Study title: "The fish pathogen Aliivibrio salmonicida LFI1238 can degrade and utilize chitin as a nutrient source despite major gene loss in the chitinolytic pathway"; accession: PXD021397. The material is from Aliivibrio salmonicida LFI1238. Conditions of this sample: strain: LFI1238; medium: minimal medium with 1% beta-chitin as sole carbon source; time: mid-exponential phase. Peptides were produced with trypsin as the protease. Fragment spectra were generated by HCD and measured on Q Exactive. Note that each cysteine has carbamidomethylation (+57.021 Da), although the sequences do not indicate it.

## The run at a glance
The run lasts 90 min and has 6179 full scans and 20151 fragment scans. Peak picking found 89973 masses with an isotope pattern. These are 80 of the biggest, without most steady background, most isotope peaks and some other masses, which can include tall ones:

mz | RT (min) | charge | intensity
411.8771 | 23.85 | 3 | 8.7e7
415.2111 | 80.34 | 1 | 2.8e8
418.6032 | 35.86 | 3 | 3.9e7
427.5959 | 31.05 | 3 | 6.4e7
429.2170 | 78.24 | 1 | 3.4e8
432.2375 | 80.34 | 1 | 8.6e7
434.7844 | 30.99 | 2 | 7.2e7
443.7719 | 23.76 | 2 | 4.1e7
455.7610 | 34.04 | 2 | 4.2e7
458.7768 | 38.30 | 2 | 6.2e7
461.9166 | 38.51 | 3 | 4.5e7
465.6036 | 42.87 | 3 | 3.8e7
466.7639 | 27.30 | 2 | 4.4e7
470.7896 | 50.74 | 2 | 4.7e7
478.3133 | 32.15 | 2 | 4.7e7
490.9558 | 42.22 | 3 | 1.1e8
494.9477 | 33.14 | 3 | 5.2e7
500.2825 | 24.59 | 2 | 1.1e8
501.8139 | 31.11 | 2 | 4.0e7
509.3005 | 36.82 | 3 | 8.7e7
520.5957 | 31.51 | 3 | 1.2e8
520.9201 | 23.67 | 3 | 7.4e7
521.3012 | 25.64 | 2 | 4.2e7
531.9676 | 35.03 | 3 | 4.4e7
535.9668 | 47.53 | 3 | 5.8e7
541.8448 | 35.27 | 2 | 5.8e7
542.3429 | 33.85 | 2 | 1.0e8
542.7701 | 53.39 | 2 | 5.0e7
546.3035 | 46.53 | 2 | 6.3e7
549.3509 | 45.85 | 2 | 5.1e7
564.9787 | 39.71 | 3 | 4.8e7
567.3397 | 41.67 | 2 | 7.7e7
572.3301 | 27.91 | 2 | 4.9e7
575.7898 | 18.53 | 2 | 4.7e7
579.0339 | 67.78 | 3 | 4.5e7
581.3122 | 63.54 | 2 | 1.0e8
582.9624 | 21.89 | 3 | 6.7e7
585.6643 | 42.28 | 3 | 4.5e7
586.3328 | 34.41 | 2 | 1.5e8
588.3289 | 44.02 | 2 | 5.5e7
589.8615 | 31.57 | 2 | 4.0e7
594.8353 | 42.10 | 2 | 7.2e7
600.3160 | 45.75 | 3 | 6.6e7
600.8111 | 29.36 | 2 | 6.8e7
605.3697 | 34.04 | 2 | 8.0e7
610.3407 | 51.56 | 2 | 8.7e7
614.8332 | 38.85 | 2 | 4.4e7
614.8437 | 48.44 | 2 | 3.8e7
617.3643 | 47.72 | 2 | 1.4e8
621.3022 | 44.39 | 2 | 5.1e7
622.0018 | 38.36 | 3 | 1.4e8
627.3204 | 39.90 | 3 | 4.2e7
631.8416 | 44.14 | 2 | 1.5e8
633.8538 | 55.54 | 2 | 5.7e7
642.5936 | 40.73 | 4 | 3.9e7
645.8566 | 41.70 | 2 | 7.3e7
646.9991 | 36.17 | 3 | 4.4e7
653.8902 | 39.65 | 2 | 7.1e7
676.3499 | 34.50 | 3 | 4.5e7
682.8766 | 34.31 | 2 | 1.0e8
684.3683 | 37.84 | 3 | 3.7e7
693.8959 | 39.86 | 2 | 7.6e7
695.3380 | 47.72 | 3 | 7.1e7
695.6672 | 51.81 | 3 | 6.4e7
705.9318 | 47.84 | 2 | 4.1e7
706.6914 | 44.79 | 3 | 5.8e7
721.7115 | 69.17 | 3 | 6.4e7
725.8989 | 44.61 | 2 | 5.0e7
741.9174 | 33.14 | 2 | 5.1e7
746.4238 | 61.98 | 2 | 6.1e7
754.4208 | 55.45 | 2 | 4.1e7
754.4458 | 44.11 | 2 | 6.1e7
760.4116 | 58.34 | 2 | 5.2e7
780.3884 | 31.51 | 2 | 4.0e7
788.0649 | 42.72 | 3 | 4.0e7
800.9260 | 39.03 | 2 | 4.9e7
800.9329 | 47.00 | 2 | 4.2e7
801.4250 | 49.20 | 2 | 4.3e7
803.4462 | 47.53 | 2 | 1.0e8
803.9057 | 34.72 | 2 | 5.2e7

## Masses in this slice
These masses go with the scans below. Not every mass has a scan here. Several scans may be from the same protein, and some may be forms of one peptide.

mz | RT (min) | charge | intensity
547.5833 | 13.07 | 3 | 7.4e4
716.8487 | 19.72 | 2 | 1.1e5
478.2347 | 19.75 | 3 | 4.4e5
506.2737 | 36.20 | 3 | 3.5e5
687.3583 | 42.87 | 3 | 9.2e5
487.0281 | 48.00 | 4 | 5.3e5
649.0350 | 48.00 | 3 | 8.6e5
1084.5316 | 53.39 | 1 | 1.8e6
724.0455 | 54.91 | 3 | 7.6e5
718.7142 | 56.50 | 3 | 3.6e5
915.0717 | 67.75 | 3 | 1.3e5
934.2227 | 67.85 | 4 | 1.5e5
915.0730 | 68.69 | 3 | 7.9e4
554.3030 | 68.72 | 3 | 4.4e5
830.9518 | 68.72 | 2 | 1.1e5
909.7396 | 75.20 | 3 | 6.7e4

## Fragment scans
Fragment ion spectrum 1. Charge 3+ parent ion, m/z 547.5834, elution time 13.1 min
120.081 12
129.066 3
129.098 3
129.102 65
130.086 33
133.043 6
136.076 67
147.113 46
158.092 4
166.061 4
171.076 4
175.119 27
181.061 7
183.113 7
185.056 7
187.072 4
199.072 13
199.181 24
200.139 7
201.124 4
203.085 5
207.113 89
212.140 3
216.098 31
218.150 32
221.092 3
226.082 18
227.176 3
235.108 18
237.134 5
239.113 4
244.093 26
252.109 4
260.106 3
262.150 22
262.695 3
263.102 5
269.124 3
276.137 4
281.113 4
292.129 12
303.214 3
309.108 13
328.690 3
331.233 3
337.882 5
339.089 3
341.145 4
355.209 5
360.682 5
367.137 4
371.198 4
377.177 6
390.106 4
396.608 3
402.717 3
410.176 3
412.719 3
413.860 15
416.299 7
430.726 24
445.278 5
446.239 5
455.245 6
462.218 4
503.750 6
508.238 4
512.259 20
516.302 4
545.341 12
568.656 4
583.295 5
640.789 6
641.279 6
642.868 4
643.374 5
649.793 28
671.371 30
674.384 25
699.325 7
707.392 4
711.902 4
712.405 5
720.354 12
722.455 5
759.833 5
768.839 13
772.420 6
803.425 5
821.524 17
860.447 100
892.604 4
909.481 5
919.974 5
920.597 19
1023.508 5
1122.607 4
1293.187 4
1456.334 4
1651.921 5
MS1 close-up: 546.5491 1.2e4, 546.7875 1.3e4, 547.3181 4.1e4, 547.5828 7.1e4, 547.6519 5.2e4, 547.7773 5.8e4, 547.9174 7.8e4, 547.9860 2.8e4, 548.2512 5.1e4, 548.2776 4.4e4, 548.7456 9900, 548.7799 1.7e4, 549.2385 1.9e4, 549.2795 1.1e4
Ranking: {"NEVCNDHTPENLAK": "almost certain"}
From: HTH-type luminescence regulator LitR (litR, B6ELF1)
Assignments: y1-H2O = 129.10; y1-NH3 = 130.09; immonium C(cam) = 133.04; y1 = 147.11; y2-H2O = 200.14; y2-NH3 = 201.12; a2 = 216.10; y2 = 218.15; b2-H2O = 226.08; b2 = 244.09; y3 = 331.23; PEN internal = 341.15; NDH internal = 367.14; CND internal = 390.11; y4 = 445.28; y8-H2O++ = 446.24; y8++ = 455.25; y9-H2O++ = 503.75; y11-H2O++ = 640.79; y11-NH3++ = 641.28; y11++ = 649.79; y6 = 671.37; y12++ = 699.33; y7 = 772.42; y8 = 909.48
Looks chimeric with: LIERPIVVHNNHAK (3+, m/z 547.32): b2 = 227.18; y3 = 355.21; y5 = 583.30; y6 = 720.35; b6 = 722.46; b7 = 821.52; b8 = 920.60

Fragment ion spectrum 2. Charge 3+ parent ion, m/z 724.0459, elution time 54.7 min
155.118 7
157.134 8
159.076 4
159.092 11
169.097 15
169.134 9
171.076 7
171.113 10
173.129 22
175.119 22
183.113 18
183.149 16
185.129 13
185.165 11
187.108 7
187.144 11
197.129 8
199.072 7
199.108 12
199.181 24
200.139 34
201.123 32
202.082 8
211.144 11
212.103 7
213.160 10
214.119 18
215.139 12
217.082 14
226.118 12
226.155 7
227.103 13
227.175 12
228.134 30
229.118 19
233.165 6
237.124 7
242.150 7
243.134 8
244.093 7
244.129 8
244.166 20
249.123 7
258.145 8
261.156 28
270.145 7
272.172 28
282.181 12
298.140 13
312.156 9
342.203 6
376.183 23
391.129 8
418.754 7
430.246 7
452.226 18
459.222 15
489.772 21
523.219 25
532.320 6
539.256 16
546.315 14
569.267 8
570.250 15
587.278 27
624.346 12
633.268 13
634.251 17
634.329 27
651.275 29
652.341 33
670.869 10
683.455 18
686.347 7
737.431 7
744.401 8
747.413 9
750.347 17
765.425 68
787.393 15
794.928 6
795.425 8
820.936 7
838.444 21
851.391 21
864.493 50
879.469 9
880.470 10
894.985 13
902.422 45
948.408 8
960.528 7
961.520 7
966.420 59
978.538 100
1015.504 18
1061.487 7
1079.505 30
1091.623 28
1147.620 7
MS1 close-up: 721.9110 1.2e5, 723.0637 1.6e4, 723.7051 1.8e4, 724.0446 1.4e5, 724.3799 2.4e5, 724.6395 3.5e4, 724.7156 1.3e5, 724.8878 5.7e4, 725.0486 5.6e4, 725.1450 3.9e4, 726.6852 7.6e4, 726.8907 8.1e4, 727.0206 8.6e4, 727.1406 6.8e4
Ranking: {"SNLHSLLVNIIDTVQM(+15.99)DNK": "almost certain"}
From: HTH-type luminescence regulator LitR (litR, B6ELF1)
Assignments: SL-CO internal = 173.13; SL-H2O internal = 183.11; LV-CO internal = 185.17; DT-H2O internal = 199.07; LL-CO internal = 199.18; NL-CO internal = 200.14; SL internal = 201.12; b2 = 202.08; LV internal = 213.16; VN internal = 214.12; DT internal = 217.08; LL internal = 227.18; NL internal = 228.13; ID internal = 229.12; y2-NH3 = 244.13; y2 = 261.16; b3-NH3 = 298.14; IID internal = 342.20; y3 = 376.18; QM(+15.99)D internal = 391.13; b4 = 452.23; y4-CH4SO = 459.22; b9++ = 489.77; y4 = 523.22; b5 = 539.26; b10++ = 546.32; y5-CH4SO = 587.28; a6 = 624.35; y5-H2O = 633.27; y5-NH3 = 634.25; b6-H2O = 634.33; y5 = 651.28; b6 = 652.34; y6-CH4SO = 686.35; a7 = 737.43; b7-H2O = 747.41; y6 = 750.35; b7 = 765.43; y7-CH4SO = 787.39; y7 = 851.39; b8 = 864.49; y8-CH4SO = 902.42; y8-H2O = 948.41; b9-H2O = 960.53; y8 = 966.42; b9 = 978.54; y9-CH4SO = 1015.50; y9-H2O = 1061.49; y9 = 1079.51; b10 = 1091.62

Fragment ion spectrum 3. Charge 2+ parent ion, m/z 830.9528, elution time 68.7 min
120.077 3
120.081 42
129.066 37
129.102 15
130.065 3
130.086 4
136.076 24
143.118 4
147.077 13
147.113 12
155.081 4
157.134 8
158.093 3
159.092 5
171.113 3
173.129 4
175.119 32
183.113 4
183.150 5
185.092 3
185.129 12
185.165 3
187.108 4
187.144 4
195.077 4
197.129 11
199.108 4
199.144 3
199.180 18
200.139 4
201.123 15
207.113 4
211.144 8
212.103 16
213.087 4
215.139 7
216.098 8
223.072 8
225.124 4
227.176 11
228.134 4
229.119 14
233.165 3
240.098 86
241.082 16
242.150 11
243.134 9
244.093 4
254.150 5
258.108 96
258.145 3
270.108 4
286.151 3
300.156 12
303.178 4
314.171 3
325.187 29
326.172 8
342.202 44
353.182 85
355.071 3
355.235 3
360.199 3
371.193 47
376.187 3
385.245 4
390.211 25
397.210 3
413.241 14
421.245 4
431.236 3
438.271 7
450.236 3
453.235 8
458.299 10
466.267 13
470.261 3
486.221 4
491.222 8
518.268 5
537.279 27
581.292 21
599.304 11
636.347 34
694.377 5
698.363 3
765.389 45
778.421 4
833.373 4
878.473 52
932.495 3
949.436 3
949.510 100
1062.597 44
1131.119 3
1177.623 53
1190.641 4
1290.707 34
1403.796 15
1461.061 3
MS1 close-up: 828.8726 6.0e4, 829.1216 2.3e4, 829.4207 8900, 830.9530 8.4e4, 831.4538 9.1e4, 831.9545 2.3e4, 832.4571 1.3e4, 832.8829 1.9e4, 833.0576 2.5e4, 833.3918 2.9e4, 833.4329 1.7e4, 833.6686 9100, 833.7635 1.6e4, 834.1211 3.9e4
Ranking: {"EQLLDIAIEVFSQR": "almost certain"}
From: HTH-type luminescence regulator LitR (litR, B6ELF1)
Assignments: immonium F = 120.08; IA-CO internal = 157.13; y1-NH3 = 158.09; y1 = 175.12; IA internal = 185.13; LL-CO internal = 199.18; LD-CO internal = 201.12; IE-CO internal = 215.14; SQ internal = 216.10; IE-H2O internal = 225.12; LL internal = 227.18; LD internal = 229.12; b2-H2O = 240.10; b2-NH3 = 241.08; QL internal = 242.15; IE internal = 243.13; b2 = 258.11; y2-NH3 = 286.15; DIA internal = 300.16; y2 = 303.18; AIE internal = 314.17; LLD internal = 342.20; b3-H2O = 353.18; QLL internal = 355.24; b3 = 371.19; EVF internal = 376.19; y3 = 390.21; LDIA internal = 413.24; b4-H2O = 466.27; QLLD internal = 470.26; y4 = 537.28; b5-H2O = 581.29; b5 = 599.30; y5 = 636.35; b6-H2O = 694.38; y6 = 765.39; y7 = 878.47; y8 = 949.51; y9 = 1062.60; y10 = 1177.62; y11 = 1290.71; y12 = 1403.80

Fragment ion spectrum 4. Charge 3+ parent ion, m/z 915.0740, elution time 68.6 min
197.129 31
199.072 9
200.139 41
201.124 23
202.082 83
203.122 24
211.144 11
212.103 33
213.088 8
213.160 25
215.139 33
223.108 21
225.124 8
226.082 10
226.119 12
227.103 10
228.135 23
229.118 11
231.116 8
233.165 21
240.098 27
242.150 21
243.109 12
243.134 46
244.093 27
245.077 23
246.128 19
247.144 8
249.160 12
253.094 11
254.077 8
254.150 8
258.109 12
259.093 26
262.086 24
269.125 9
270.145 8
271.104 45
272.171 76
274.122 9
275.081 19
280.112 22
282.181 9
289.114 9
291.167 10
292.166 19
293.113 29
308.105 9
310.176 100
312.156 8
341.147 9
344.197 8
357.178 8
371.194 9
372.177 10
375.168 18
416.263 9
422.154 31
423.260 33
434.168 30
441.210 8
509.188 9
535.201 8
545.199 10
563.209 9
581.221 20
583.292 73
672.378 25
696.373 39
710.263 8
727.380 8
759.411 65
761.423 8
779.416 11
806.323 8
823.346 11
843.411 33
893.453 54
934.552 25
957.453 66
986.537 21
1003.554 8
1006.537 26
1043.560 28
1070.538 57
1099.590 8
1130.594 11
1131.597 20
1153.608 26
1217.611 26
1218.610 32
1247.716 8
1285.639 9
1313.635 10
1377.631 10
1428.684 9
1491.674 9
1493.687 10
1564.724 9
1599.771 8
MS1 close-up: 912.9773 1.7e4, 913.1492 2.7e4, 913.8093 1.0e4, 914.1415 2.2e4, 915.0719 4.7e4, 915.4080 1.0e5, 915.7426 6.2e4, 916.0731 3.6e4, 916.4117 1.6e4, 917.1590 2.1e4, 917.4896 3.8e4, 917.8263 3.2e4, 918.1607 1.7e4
Ranking: {"NSSYEELEQTANCFLNM(+15.99)LCIYK": "almost certain"}
From: HTH-type luminescence regulator LitR (litR, B6ELF1)
Assignments: b2 = 202.08; b3-H2O = 271.10; b3 = 289.11; y2-H2O = 292.17; y2 = 310.18; LEQ internal = 371.19; EEL internal = 372.18; LNM(+15.99) internal = 375.17; YEE internal = 422.15; y3 = 423.26; b4-H2O = 434.17; SYEE internal = 509.19; NM(+15.99)LC internal = 535.20; b5-H2O = 563.21; b5 = 581.22; y4 = 583.29; y5 = 696.37; b6 = 710.26; y6-CH4SO = 779.42; b7-NH3 = 806.32; b7 = 823.35; y6 = 843.41; y7-CH4SO = 893.45; y7 = 957.45; y8-CH4SO = 1006.54; y8 = 1070.54; y9-CH4SO = 1153.61; y9 = 1217.61; y9 isotope = 1218.61; y10-CH4SO = 1313.64; y10 = 1377.63; y11 = 1491.67; y13-CH4SO = 1599.77

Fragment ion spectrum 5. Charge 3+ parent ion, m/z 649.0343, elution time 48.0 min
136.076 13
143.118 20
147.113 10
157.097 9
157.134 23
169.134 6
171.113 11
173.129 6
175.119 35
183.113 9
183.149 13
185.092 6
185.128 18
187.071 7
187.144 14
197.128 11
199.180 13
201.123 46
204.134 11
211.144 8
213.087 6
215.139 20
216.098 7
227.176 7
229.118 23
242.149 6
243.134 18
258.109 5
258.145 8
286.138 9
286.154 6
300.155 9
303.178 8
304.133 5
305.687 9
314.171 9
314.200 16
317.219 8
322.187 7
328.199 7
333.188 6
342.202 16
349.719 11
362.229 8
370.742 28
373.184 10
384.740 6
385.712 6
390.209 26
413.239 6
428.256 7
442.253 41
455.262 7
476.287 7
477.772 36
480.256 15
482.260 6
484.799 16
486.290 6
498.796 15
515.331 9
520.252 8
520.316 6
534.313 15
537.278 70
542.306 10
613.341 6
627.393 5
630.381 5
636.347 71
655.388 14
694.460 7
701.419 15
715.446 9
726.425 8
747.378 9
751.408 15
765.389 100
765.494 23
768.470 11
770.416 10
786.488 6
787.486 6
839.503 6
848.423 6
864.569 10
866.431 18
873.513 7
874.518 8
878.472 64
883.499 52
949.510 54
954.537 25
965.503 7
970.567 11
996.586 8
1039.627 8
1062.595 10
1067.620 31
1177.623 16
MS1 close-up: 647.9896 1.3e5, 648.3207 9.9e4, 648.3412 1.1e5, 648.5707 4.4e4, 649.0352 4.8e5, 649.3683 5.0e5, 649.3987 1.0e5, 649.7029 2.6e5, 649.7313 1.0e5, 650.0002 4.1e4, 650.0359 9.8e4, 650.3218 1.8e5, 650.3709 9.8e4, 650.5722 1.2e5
Relative to scan 3, the neutral mass is about 284.19 Da heavier. The peaks in common include that scan's y3, y4, y5, y6, y7, y8, y9 and y10. Moved by the same mass: scan 3's b2 to 542.31 (b4 here), b3 to 655.39 (b5 here), b5 to 883.50 (b7 here).
Ranking: {"RKEQLLDIAIEVFSQR": "almost certain"}
From: HTH-type luminescence regulator LitR (litR, B6ELF1)
Assignments: IA-CO internal = 157.13; y1 = 175.12; IA internal = 185.13; LL-CO internal = 199.18; LD-CO internal = 201.12; IE-CO internal = 215.14; SQ internal = 216.10; LL internal = 227.18; LD internal = 229.12; QL internal = 242.15; IE internal = 243.13; EQ internal = 258.11; KE internal = 258.15; y2-NH3 = 286.15; DIA internal = 300.16; y2 = 303.18; AIE internal = 314.17; b5++ = 328.20; LLD internal = 342.20; y3-NH3 = 373.18; b6++ = 384.74; y3 = 390.21; LDIA internal = 413.24; b7++ = 442.25; b8++ = 498.80; y4-NH3 = 520.25; b9++ = 534.31; y4 = 537.28; b4 = 542.31; a5 = 627.39; y5 = 636.35; b5 = 655.39; y6-H2O = 747.38; y6 = 765.39; b6 = 768.47; y7 = 878.47; b7 = 883.50; y8 = 949.51; b8 = 996.59; a9 = 1039.63; y9 = 1062.60; b9 = 1067.62; y10 = 1177.62

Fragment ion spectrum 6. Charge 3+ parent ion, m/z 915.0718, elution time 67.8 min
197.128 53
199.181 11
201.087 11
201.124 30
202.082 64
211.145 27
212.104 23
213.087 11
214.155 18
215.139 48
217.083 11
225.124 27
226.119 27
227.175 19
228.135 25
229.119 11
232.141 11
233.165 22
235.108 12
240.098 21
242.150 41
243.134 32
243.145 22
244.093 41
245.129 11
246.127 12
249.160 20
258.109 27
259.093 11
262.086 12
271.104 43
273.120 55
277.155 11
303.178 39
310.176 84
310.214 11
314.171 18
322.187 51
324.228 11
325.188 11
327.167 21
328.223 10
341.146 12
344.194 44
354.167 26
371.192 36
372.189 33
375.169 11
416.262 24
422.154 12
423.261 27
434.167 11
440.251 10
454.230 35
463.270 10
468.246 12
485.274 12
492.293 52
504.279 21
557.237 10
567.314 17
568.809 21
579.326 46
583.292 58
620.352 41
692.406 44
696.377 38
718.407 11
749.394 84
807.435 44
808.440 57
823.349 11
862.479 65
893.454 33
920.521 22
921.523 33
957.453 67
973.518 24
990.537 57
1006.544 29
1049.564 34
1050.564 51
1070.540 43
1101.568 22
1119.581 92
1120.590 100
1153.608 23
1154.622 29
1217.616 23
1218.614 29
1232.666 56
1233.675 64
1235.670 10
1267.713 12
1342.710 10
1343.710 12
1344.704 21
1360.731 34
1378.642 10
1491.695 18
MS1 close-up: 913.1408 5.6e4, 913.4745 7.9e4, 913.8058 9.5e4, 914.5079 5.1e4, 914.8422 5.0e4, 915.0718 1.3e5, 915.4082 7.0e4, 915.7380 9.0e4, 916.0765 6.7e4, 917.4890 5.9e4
Same precursor as scan 4. The peaks in common include scan 4's y2, y3, y4, y5, y7, y8, y9 and y11.
Ranking: {"NSSYEELEQTANCFLNM(+15.99)LCIYK": "highly likely"}
From: HTH-type luminescence regulator LitR (litR, B6ELF1)
Assignments: b2 = 202.08; b3-H2O = 271.10; y2 = 310.18; y3 = 423.26; b4-H2O = 434.17; y4 = 583.29; y5 = 696.38; b7 = 823.35; y7-CH4SO = 893.45; y7 = 957.45; y8-CH4SO = 1006.54; y8 = 1070.54; y9-CH4SO = 1153.61; y9-CH4SO isotope = 1154.62; y9 = 1217.62; y9 isotope = 1218.61; y11 = 1491.70

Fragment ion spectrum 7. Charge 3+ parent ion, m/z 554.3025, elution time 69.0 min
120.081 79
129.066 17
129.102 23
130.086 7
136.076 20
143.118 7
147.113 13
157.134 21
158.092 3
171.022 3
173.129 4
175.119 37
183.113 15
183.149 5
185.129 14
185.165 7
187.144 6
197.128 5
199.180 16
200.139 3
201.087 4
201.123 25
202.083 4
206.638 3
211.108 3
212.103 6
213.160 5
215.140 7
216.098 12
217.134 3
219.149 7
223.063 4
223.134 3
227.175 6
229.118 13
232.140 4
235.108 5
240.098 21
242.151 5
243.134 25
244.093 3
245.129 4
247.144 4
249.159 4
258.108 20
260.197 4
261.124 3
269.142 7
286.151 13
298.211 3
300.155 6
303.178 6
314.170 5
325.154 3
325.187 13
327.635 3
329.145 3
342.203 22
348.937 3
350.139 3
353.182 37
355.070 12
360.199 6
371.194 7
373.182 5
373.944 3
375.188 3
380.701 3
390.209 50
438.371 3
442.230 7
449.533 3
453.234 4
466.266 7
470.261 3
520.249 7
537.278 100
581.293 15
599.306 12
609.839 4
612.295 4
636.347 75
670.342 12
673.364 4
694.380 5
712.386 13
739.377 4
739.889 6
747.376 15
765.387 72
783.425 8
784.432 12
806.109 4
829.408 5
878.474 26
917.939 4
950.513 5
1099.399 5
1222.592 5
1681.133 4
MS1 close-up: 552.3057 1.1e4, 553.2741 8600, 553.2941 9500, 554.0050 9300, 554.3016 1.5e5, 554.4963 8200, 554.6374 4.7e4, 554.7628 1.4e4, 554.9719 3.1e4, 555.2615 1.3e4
The same neutral mass as scan 3, in a different charge state and at about the same time. Shared peaks include that scan's b5, y1, y2, y3, y4, y5, y6 and y7.
Ranking: {"EQLLDIAIEVFSQR": "almost certain"}
From: HTH-type luminescence regulator LitR (litR, B6ELF1)
Assignments: immonium F = 120.08; IA-CO internal = 157.13; y1-NH3 = 158.09; y1 = 175.12; IA internal = 185.13; LL-CO internal = 199.18; LD-CO internal = 201.12; IE-CO internal = 215.14; SQ internal = 216.10; VF-CO internal = 219.15; LL internal = 227.18; LD internal = 229.12; FS internal = 235.11; b2-H2O = 240.10; QL internal = 242.15; IE internal = 243.13; VF internal = 247.14; b2 = 258.11; y4++ = 269.14; y2-NH3 = 286.15; IAI internal = 298.21; DIA internal = 300.16; y2 = 303.18; AIE internal = 314.17; LLD internal = 342.20; b3-H2O = 353.18; b3 = 371.19; y3-NH3 = 373.18; y3 = 390.21; b4-H2O = 466.27; QLLD internal = 470.26; y4-NH3 = 520.25; y4 = 537.28; b5-H2O = 581.29; b5 = 599.31; y5 = 636.35; b6-H2O = 694.38; b6 = 712.39; y6-H2O = 747.38; y6 = 765.39; b7 = 783.43; y7 = 878.47

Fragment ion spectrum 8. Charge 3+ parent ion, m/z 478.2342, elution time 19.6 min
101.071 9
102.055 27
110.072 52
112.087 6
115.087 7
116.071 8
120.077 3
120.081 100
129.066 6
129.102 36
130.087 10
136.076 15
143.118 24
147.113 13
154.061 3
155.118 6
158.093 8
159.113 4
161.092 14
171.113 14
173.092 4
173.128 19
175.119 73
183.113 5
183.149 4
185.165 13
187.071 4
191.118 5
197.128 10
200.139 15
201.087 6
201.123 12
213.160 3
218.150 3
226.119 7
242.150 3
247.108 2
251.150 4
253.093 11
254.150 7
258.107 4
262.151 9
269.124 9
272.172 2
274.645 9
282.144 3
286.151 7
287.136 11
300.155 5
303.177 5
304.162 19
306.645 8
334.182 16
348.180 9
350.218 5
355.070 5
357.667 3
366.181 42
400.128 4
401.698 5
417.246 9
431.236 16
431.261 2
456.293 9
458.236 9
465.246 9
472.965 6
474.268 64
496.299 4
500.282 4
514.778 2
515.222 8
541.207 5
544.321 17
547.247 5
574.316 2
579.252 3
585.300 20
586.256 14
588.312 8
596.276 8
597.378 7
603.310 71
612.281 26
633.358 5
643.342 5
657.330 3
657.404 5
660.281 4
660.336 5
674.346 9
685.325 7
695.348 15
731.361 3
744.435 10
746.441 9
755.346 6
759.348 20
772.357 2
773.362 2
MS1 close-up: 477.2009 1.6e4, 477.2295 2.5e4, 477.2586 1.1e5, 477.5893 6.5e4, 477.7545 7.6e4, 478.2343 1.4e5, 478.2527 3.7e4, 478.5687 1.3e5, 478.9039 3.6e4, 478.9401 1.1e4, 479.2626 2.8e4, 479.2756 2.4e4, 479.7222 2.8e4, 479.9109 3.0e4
Ranking: {"VIHDM(+15.99)FAEGIER": "almost certain"}
From: HTH-type luminescence regulator LitR (litR, B6ELF1)
Assignments: immonium E = 102.06; immonium H = 110.07; immonium R-NH3 = 112.09; immonium F = 120.08; GI-CO internal = 143.12; y1-NH3 = 158.09; GI internal = 171.11; AE-CO internal = 173.09; y1 = 175.12; a2 = 185.17; EG internal = 187.07; AE internal = 201.09; b2 = 213.16; IH internal = 251.15; HD internal = 253.09; AEG internal = 258.11; EGI-H2O internal = 282.14; y2-H2O = 286.15; y2-NH3 = 287.14; EGI internal = 300.16; y2 = 304.16; b5++ = 306.65; b3 = 350.22; HDM(+15.99) internal = 400.13; y3 = 417.25; b4 = 465.25; y4 = 474.27; y5-H2O = 585.30; y5 = 603.31; b5 = 612.28; y6 = 674.35; b6-CH4SO = 695.35; b6 = 759.35
Looks chimeric with: NRDEAVSLLQQR (3+, m/z 476.92): y2 = 303.18; y3 = 431.24; b4 = 515.22; y4 = 544.32; b5 = 586.26; y5 = 657.40; b6 = 685.33; y6 = 744.44; b7 = 772.36

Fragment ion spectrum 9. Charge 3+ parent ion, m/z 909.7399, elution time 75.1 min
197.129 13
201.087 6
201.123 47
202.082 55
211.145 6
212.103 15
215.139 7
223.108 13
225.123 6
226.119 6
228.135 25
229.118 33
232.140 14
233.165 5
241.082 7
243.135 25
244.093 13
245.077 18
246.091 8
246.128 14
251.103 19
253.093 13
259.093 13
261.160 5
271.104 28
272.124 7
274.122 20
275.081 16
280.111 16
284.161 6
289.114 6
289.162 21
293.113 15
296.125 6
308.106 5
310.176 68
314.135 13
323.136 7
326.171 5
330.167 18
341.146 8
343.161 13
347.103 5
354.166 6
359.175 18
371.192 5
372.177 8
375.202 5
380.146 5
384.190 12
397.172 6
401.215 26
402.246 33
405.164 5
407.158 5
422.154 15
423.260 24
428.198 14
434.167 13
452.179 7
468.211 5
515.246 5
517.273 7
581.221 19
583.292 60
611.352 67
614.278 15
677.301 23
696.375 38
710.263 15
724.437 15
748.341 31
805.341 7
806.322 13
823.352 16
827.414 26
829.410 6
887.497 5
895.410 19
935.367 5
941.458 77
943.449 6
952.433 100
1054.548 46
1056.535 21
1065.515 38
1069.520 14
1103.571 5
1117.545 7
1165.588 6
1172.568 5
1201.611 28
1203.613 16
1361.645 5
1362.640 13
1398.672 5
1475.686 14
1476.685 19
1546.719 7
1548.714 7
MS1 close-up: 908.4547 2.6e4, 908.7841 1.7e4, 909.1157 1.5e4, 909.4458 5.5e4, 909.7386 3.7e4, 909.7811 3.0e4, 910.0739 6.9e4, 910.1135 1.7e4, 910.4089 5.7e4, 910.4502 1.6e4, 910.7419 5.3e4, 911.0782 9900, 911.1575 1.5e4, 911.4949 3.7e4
Relative to scan 6, the neutral mass is about 16.00 Da lighter. Recurring here: that scan's b2, b7, y2, y3, y4 and y5. Shifted by that mass: that scan's y7 to 941.46, y8 to 1054.55, y9 to 1201.61, y11 to 1475.69.
Ranking: {"NSSYEELEQTANCFLNMLCIYK": "almost certain"}
From: HTH-type luminescence regulator LitR (litR, B6ELF1)
Assignments: b2 = 202.08; b3-H2O = 271.10; b3 = 289.11; y2 = 310.18; EEL-H2O internal = 354.17; LNM internal = 359.18; LEQ internal = 371.19; EEL internal = 372.18; FLN internal = 375.20; SYE internal = 380.15; MLC internal = 405.16; YEE internal = 422.15; y3 = 423.26; b4-H2O = 434.17; b4 = 452.18; b5 = 581.22; y4 = 583.29; y5 = 696.38; b6 = 710.26; b7-H2O = 805.34; b7-NH3 = 806.32; b7 = 823.35; y6 = 827.41; b8-NH3 = 935.37; y7 = 941.46; y8 = 1054.55; y9 = 1201.61; y10 = 1361.65; y11 = 1475.69; y11 isotope = 1476.69; y12 = 1546.72

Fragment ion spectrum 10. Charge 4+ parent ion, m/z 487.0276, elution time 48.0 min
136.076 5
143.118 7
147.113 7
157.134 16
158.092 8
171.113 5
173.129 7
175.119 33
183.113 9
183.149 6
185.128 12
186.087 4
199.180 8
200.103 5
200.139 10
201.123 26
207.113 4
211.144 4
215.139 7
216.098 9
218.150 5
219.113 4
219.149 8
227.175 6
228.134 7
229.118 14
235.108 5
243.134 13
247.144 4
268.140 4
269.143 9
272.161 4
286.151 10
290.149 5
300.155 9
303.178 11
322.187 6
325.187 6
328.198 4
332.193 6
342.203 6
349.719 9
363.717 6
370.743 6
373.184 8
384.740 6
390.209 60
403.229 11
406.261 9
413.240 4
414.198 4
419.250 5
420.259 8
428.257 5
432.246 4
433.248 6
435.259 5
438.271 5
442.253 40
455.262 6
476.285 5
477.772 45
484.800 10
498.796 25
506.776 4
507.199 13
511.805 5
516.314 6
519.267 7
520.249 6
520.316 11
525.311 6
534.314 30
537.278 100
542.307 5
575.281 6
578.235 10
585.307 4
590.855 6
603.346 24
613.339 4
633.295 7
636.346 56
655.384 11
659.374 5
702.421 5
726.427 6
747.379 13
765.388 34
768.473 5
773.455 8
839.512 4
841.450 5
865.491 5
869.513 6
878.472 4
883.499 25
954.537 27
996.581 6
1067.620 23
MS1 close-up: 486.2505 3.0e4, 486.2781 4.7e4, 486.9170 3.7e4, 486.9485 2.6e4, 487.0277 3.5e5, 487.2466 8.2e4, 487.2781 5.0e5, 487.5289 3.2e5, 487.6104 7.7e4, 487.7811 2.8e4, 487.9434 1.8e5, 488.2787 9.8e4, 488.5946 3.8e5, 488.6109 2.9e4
Same neutral mass as scan 5, at another charge and at about the same time. The peaks in common include that scan's b9++, y1, y2, y3, y4, y5, y6 and y7.
Ranking: {"RKEQLLDIAIEVFSQR": "almost certain"}
From: HTH-type luminescence regulator LitR (litR, B6ELF1)
Assignments: IA-CO internal = 157.13; y1-NH3 = 158.09; y1 = 175.12; IA internal = 185.13; LL-CO internal = 199.18; LD-CO internal = 201.12; FS-CO internal = 207.11; IE-CO internal = 215.14; SQ internal = 216.10; VF-CO internal = 219.15; LL internal = 227.18; LD internal = 229.12; FS internal = 235.11; IE internal = 243.13; VF internal = 247.14; y4++ = 269.14; y2-NH3 = 286.15; DIA internal = 300.16; y2 = 303.18; b5++ = 328.20; LLD internal = 342.20; y3-NH3 = 373.18; b6++ = 384.74; y3 = 390.21; LDIA internal = 413.24; b7-H2O++ = 433.25; b7++ = 442.25; b8++ = 498.80; y4-H2O = 519.27; y4-NH3 = 520.25; b9-H2O++ = 525.31; b9++ = 534.31; y4 = 537.28; b4 = 542.31; b10++ = 590.86; y5 = 636.35; b5 = 655.38; y6-H2O = 747.38; y6 = 765.39; b6 = 768.47; b7-H2O = 865.49; y7 = 878.47; b7 = 883.50; b8 = 996.58; b9 = 1067.62

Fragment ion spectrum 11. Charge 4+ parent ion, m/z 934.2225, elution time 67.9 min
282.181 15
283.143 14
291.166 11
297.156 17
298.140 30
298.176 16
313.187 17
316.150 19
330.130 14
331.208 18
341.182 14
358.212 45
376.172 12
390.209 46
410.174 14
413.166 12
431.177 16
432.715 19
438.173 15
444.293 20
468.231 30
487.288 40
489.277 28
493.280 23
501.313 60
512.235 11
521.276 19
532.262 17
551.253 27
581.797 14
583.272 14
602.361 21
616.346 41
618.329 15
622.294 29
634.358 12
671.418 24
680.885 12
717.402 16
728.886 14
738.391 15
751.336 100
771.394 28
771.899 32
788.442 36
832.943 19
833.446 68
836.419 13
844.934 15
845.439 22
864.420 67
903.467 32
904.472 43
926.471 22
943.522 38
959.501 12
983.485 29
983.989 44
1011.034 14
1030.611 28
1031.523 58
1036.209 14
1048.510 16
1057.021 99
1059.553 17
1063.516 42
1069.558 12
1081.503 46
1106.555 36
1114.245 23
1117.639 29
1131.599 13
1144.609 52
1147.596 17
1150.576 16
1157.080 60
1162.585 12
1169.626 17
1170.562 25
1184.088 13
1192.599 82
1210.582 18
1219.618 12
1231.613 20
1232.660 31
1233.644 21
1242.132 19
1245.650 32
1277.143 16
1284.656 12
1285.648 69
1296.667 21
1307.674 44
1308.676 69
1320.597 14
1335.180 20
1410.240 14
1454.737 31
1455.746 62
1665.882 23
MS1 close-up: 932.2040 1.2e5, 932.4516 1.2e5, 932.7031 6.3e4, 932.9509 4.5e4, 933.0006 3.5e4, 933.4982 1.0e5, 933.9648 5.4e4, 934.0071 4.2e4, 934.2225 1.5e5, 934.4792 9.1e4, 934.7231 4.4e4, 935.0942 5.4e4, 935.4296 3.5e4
Ranking: {"GGHADIAEIAQVSVATVFNYFPTREDLVDDVLNR picked at isotope +2": "almost certain"}
From: HTH-type luminescence regulator LitR (litR, B6ELF1)
Assignments: IAQ internal = 313.19; VDD internal = 330.13; b8++ = 376.17; b9++ = 432.72; b5 = 438.17; b10++ = 468.23; y4 = 501.31; b11++ = 532.26; b6 = 551.25; b12++ = 581.80; y5 = 616.35; b7 = 622.29; b8 = 751.34; y13++ = 771.39; y13++ isotope = 771.90; y14-NH3++ = 836.42; y14++ = 844.93; y14++ isotope = 845.44; b9 = 864.42; y15++ = 926.47; y8 = 943.52; y16++ = 983.49; y16++ isotope = 983.99; y17-NH3++ = 1048.51; y17++ = 1057.02; b11 = 1063.52; y18++ = 1106.56; y19++ = 1157.08; b12 = 1162.59; y10-NH3 = 1170.56; y20-NH3++ = 1184.09; y20++ = 1192.60; b13-H2O = 1231.61; y21++ = 1242.13; y22-NH3++ = 1277.14; y22++ = 1285.65; y23++ = 1335.18

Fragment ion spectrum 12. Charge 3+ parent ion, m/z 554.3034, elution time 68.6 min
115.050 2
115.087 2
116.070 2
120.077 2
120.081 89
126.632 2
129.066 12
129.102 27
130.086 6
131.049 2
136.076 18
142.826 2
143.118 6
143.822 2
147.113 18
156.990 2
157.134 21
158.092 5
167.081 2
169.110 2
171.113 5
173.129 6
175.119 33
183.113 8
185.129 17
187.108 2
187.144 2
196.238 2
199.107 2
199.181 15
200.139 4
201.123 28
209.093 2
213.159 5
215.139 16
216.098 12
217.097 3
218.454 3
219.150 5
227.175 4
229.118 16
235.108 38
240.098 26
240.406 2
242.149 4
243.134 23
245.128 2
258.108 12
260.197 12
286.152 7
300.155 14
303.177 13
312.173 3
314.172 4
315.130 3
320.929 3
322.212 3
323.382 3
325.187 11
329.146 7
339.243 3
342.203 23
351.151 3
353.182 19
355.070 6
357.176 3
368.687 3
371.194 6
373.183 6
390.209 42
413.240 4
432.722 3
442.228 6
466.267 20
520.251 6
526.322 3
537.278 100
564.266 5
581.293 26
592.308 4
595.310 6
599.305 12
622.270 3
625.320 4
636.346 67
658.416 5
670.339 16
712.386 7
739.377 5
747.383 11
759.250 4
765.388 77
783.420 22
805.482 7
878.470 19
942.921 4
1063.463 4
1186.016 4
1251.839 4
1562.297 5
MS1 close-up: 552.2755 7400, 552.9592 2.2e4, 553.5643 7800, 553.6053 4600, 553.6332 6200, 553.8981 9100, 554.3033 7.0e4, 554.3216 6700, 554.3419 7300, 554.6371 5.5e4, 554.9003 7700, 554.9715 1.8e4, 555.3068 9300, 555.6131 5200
The same neutral mass as scan 3, at another charge and at about the same time. Recurring here: scan 3's b5, y1, y2, y3, y4, y5, y6 and y7.
Ranking: {"EQLLDIAIEVFSQR": "almost certain"}
From: HTH-type luminescence regulator LitR (litR, B6ELF1)
Assignments: immonium F = 120.08; IA-CO internal = 157.13; y1-NH3 = 158.09; y1 = 175.12; IA internal = 185.13; LL-CO internal = 199.18; LD-CO internal = 201.12; IE-CO internal = 215.14; SQ internal = 216.10; FS-H2O internal = 217.10; LL internal = 227.18; LD internal = 229.12; FS internal = 235.11; b2-H2O = 240.10; QL internal = 242.15; IE internal = 243.13; b2 = 258.11; y2-NH3 = 286.15; DIA internal = 300.16; y2 = 303.18; AIE internal = 314.17; LLD internal = 342.20; b3-H2O = 353.18; b3 = 371.19; y3-NH3 = 373.18; y3 = 390.21; LDIA internal = 413.24; b4-H2O = 466.27; y4-NH3 = 520.25; y4 = 537.28; b5-H2O = 581.29; b5 = 599.31; y5 = 636.35; b6 = 712.39; y6-H2O = 747.38; y6 = 765.39; b7 = 783.42; y7 = 878.47

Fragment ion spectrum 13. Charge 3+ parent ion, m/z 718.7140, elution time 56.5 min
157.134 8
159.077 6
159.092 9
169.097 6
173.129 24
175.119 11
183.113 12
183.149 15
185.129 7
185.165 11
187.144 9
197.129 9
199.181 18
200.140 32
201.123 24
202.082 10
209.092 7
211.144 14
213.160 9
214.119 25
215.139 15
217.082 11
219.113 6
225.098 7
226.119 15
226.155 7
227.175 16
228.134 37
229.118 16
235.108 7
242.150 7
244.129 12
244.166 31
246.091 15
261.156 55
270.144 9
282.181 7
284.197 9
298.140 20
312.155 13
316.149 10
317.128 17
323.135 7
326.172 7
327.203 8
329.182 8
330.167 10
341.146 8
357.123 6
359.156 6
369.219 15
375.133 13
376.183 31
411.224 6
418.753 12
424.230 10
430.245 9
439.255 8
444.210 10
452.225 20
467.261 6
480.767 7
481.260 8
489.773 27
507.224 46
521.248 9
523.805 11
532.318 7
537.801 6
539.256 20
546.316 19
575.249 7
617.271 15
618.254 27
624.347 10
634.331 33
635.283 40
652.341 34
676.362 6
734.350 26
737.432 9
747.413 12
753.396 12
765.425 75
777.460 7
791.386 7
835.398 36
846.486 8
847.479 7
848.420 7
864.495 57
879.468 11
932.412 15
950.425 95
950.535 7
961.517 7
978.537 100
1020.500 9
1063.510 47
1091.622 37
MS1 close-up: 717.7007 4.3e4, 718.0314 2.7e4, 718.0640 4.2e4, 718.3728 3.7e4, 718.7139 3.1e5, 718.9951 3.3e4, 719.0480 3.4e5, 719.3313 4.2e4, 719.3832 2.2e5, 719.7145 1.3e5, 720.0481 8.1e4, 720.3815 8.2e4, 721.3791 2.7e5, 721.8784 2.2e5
Relative to scan 2, the neutral mass is about 16.00 Da lighter. The peaks in common include that scan's b7, b8, b9, b9++, b10, b10++, y2 and y3. Shifted by that mass: scan 2's y4 to 507.22, y5 to 635.28, y6 to 734.35, y7 to 835.40, y8 to 950.43.
Ranking: {"SNLHSLLVNIIDTVQMDNK": "almost certain"}
From: HTH-type luminescence regulator LitR (litR, B6ELF1)
Assignments: SL-CO internal = 173.13; SL-H2O internal = 183.11; LV-CO internal = 185.17; LL-CO internal = 199.18; NL-CO internal = 200.14; SL internal = 201.12; b2 = 202.08; LV internal = 213.16; VN internal = 214.12; DT internal = 217.08; HS internal = 225.10; LL internal = 227.18; NL internal = 228.13; ID internal = 229.12; y2-NH3 = 244.13; y2 = 261.16; b3-NH3 = 298.14; IDT-H2O internal = 312.16; DTV internal = 316.15; LVN internal = 327.20; TVQ internal = 329.18; IDT internal = 330.17; y3-NH3 = 359.16; QMD internal = 375.13; y3 = 376.18; a4 = 424.23; DTVQ internal = 444.21; b4 = 452.23; b9-H2O++ = 480.77; b9-NH3++ = 481.26; b9++ = 489.77; y4 = 507.22; b5-H2O = 521.25; b10-NH3++ = 537.80; b5 = 539.26; b10++ = 546.32; y5-H2O = 617.27; y5-NH3 = 618.25; a6 = 624.35; b6-H2O = 634.33; y5 = 635.28; b6 = 652.34; y6 = 734.35; a7 = 737.43; b7-H2O = 747.41; b7 = 765.43; y7 = 835.40; b8-H2O = 846.49; b8 = 864.50; y8-H2O = 932.41; y8 = 950.43; b9-NH3 = 961.52; b9 = 978.54; y9 = 1063.51; b10 = 1091.62

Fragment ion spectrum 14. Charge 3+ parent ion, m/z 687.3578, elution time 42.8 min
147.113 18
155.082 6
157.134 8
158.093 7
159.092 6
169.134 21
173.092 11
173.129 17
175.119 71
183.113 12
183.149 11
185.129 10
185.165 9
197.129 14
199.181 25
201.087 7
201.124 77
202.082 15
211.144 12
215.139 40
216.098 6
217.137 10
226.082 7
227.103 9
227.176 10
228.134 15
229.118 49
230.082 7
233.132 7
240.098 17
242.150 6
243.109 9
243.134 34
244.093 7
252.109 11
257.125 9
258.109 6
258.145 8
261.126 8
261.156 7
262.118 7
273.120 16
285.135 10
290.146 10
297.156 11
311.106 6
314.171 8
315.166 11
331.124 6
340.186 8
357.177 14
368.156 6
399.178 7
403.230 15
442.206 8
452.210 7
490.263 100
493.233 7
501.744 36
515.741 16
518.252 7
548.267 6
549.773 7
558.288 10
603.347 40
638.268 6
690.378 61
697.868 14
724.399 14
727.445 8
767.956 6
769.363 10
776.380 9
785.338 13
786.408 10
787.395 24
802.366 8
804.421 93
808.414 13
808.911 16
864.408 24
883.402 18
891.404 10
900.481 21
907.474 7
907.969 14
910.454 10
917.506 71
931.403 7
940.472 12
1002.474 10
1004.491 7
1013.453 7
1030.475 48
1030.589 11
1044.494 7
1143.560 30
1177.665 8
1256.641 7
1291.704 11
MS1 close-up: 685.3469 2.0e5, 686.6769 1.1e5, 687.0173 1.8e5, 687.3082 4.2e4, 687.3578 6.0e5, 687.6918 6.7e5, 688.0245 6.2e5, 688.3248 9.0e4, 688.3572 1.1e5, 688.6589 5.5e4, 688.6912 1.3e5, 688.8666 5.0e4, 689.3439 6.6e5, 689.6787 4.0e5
Ranking: {"VEQQFHNFILNSISLDR": "almost certain"}
From: HTH-type luminescence regulator LitR (litR, B6ELF1)
Assignments: y1-NH3 = 158.09; y1 = 175.12; IL-CO internal = 199.18; a2 = 201.12; NS internal = 202.08; IL internal = 227.18; LN internal = 228.13; b2 = 229.12; EQ-H2O internal = 240.10; HN internal = 252.11; QQ internal = 257.13; EQ internal = 258.11; NF internal = 262.12; y2-NH3 = 273.12; FH internal = 285.14; y2 = 290.15; LNS-H2O internal = 297.16; LNS internal = 315.17; b3 = 357.18; FHN internal = 399.18; y3 = 403.23; b7++ = 442.21; y4 = 490.26; b8++ = 515.74; y5 = 603.35; y6 = 690.38; b6 = 769.36; y7-H2O = 786.41; y7-NH3 = 787.40; y7 = 804.42; b7 = 883.40; y8-NH3 = 900.48; y15-H2O++ = 907.47; y15-NH3++ = 907.97; y8 = 917.51; a8 = 1002.47; b8-NH3 = 1013.45; b8 = 1030.48; y9 = 1030.59; b9 = 1143.56; y10 = 1177.67; b10 = 1256.64; y11 = 1291.70

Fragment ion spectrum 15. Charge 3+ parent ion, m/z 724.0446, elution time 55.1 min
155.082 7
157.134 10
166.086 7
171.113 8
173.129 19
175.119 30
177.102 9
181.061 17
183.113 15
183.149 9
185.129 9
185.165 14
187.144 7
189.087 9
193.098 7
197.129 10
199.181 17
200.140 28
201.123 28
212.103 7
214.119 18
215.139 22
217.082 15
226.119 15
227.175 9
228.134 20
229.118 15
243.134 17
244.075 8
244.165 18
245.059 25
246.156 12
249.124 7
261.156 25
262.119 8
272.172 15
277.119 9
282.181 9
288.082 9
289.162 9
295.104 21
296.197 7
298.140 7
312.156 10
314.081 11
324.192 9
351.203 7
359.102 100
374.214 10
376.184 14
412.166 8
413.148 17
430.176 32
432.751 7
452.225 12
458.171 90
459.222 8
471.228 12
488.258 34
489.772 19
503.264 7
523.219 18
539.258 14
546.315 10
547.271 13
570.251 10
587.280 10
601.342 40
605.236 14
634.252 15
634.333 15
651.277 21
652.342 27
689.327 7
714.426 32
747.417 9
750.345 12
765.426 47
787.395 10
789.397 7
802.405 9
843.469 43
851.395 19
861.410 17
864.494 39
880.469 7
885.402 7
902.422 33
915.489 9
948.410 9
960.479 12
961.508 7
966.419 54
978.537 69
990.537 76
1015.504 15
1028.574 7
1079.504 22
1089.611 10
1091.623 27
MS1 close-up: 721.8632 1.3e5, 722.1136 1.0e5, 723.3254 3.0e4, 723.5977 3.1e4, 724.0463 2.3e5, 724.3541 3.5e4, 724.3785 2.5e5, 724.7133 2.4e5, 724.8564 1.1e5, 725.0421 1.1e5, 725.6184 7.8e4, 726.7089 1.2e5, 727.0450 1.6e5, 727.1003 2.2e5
Same precursor as scan 2 and at about the same time. Shared peaks include that scan's y2, y3, y4, y5, y6, y7, y8 and y9.
Ranking: {"SNLHSLLVNIIDTVQM(+15.99)DNK": "almost certain"}
From: HTH-type luminescence regulator LitR (litR, B6ELF1)
Assignments: y2 = 261.16; b3-NH3 = 298.14; b7-H2O++ = 374.21; y3 = 376.18; b8++ = 432.75; b4 = 452.23; y4-CH4SO = 459.22; b9++ = 489.77; y4 = 523.22; b5 = 539.26; b10++ = 546.32; y5-CH4SO = 587.28; y5-NH3 = 634.25; b6-H2O = 634.33; y5 = 651.28; b6 = 652.34; b7-H2O = 747.42; y6 = 750.35; b7 = 765.43; y7-CH4SO = 787.40; y7 = 851.40; b8 = 864.49; y8-CH4SO = 902.42; y8-H2O = 948.41; b9-NH3 = 961.51; y8 = 966.42; b9 = 978.54; y9-CH4SO = 1015.50; y9 = 1079.50; b10 = 1091.62

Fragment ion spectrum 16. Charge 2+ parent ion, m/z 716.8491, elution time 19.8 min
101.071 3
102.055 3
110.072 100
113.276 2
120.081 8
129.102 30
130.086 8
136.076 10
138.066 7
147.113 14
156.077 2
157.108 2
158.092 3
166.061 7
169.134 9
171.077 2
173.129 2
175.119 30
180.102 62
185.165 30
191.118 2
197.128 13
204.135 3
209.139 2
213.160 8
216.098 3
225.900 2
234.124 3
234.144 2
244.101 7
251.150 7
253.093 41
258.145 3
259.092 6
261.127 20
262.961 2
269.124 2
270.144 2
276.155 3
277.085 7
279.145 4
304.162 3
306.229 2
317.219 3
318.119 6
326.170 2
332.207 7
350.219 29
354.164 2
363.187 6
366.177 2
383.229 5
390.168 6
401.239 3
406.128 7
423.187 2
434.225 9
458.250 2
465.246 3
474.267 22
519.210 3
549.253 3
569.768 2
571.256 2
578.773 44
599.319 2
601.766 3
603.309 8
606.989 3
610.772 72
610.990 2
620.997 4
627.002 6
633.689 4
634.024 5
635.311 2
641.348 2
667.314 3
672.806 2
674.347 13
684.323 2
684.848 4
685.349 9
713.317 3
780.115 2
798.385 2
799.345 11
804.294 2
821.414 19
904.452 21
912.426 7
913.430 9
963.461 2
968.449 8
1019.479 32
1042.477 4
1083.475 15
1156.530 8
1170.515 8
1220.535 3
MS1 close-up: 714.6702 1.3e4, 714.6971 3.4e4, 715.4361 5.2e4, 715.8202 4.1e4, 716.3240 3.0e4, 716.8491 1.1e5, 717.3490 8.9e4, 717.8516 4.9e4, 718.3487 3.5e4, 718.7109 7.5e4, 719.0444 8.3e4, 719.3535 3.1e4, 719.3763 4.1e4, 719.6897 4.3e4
The same neutral mass as scan 8, at another charge and at about the same time. Recurring here: that scan's b2, b3, b4, y1, y2, y4, y5 and y6.
Ranking: {"VIHDM(+15.99)FAEGIER": "almost certain"}
From: HTH-type luminescence regulator LitR (litR, B6ELF1)
Assignments: immonium E = 102.06; immonium H = 110.07; immonium F = 120.08; y1-H2O = 157.11; y1-NH3 = 158.09; y1 = 175.12; a2 = 185.17; b2 = 213.16; IH internal = 251.15; HD internal = 253.09; y2 = 304.16; b3-H2O = 332.21; b3 = 350.22; IHD internal = 366.18; b4 = 465.25; y4 = 474.27; y10-CH4SO++ = 578.77; y10-H2O++ = 601.77; y5 = 603.31; y10++ = 610.77; y11-CH4SO++ = 635.31; y11++ = 667.31; y6 = 674.35; precursor-CH4SO++ = 684.85; y7 = 821.41; y8-CH4SO = 904.45; y8 = 968.45; y9-CH4SO = 1019.48; y9 = 1083.48; y10-CH4SO = 1156.53; y10 = 1220.54
Looks chimeric with: LM(+15.99)EEISYDASEK (2+, m/z 715.82): y1 = 147.11; b2 = 261.13; y2 = 276.16; y3 = 363.19; b3 = 390.17; y4 = 434.23; b4 = 519.21; y5 = 549.25; y7 = 799.35; y8 = 912.43; y10 = 1170.52

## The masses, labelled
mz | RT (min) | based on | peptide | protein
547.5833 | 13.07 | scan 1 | NEVCNDHTPENLAK | litR
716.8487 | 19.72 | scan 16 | VIHDM(+15.99)FAEGIER | litR
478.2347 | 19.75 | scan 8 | VIHDM(+15.99)FAEGIER | litR
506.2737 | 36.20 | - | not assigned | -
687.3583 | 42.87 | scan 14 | VEQQFHNFILNSISLDR | litR
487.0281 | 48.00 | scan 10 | RKEQLLDIAIEVFSQR | litR
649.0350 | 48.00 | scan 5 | RKEQLLDIAIEVFSQR | litR
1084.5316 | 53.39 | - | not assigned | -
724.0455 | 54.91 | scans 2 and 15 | SNLHSLLVNIIDTVQM(+15.99)DNK | litR
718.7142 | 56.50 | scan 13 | SNLHSLLVNIIDTVQMDNK | litR
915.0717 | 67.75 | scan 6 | NSSYEELEQTANCFLNM(+15.99)LCIYK | litR
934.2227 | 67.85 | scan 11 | GGHADIAEIAQVSVATVFNYFPTREDLVDDVLNR picked at isotope +2 | litR
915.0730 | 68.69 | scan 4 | NSSYEELEQTANCFLNM(+15.99)LCIYK | litR
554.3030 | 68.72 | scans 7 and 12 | EQLLDIAIEVFSQR | litR
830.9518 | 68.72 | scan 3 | EQLLDIAIEVFSQR | litR
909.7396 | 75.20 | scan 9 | NSSYEELEQTANCFLNMLCIYK | litR

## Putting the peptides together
- Scans 1, 2, 3, 4, 5, 6, 7, 8, 9, 10, 11, 12, 13, 14, 15 and 16: 8 peptides of HTH-type luminescence regulator LitR (litR, B6ELF1). These scans cover residues 17-32, 37-87, 91-109, 139-164 and 180-201 of its 201 residues.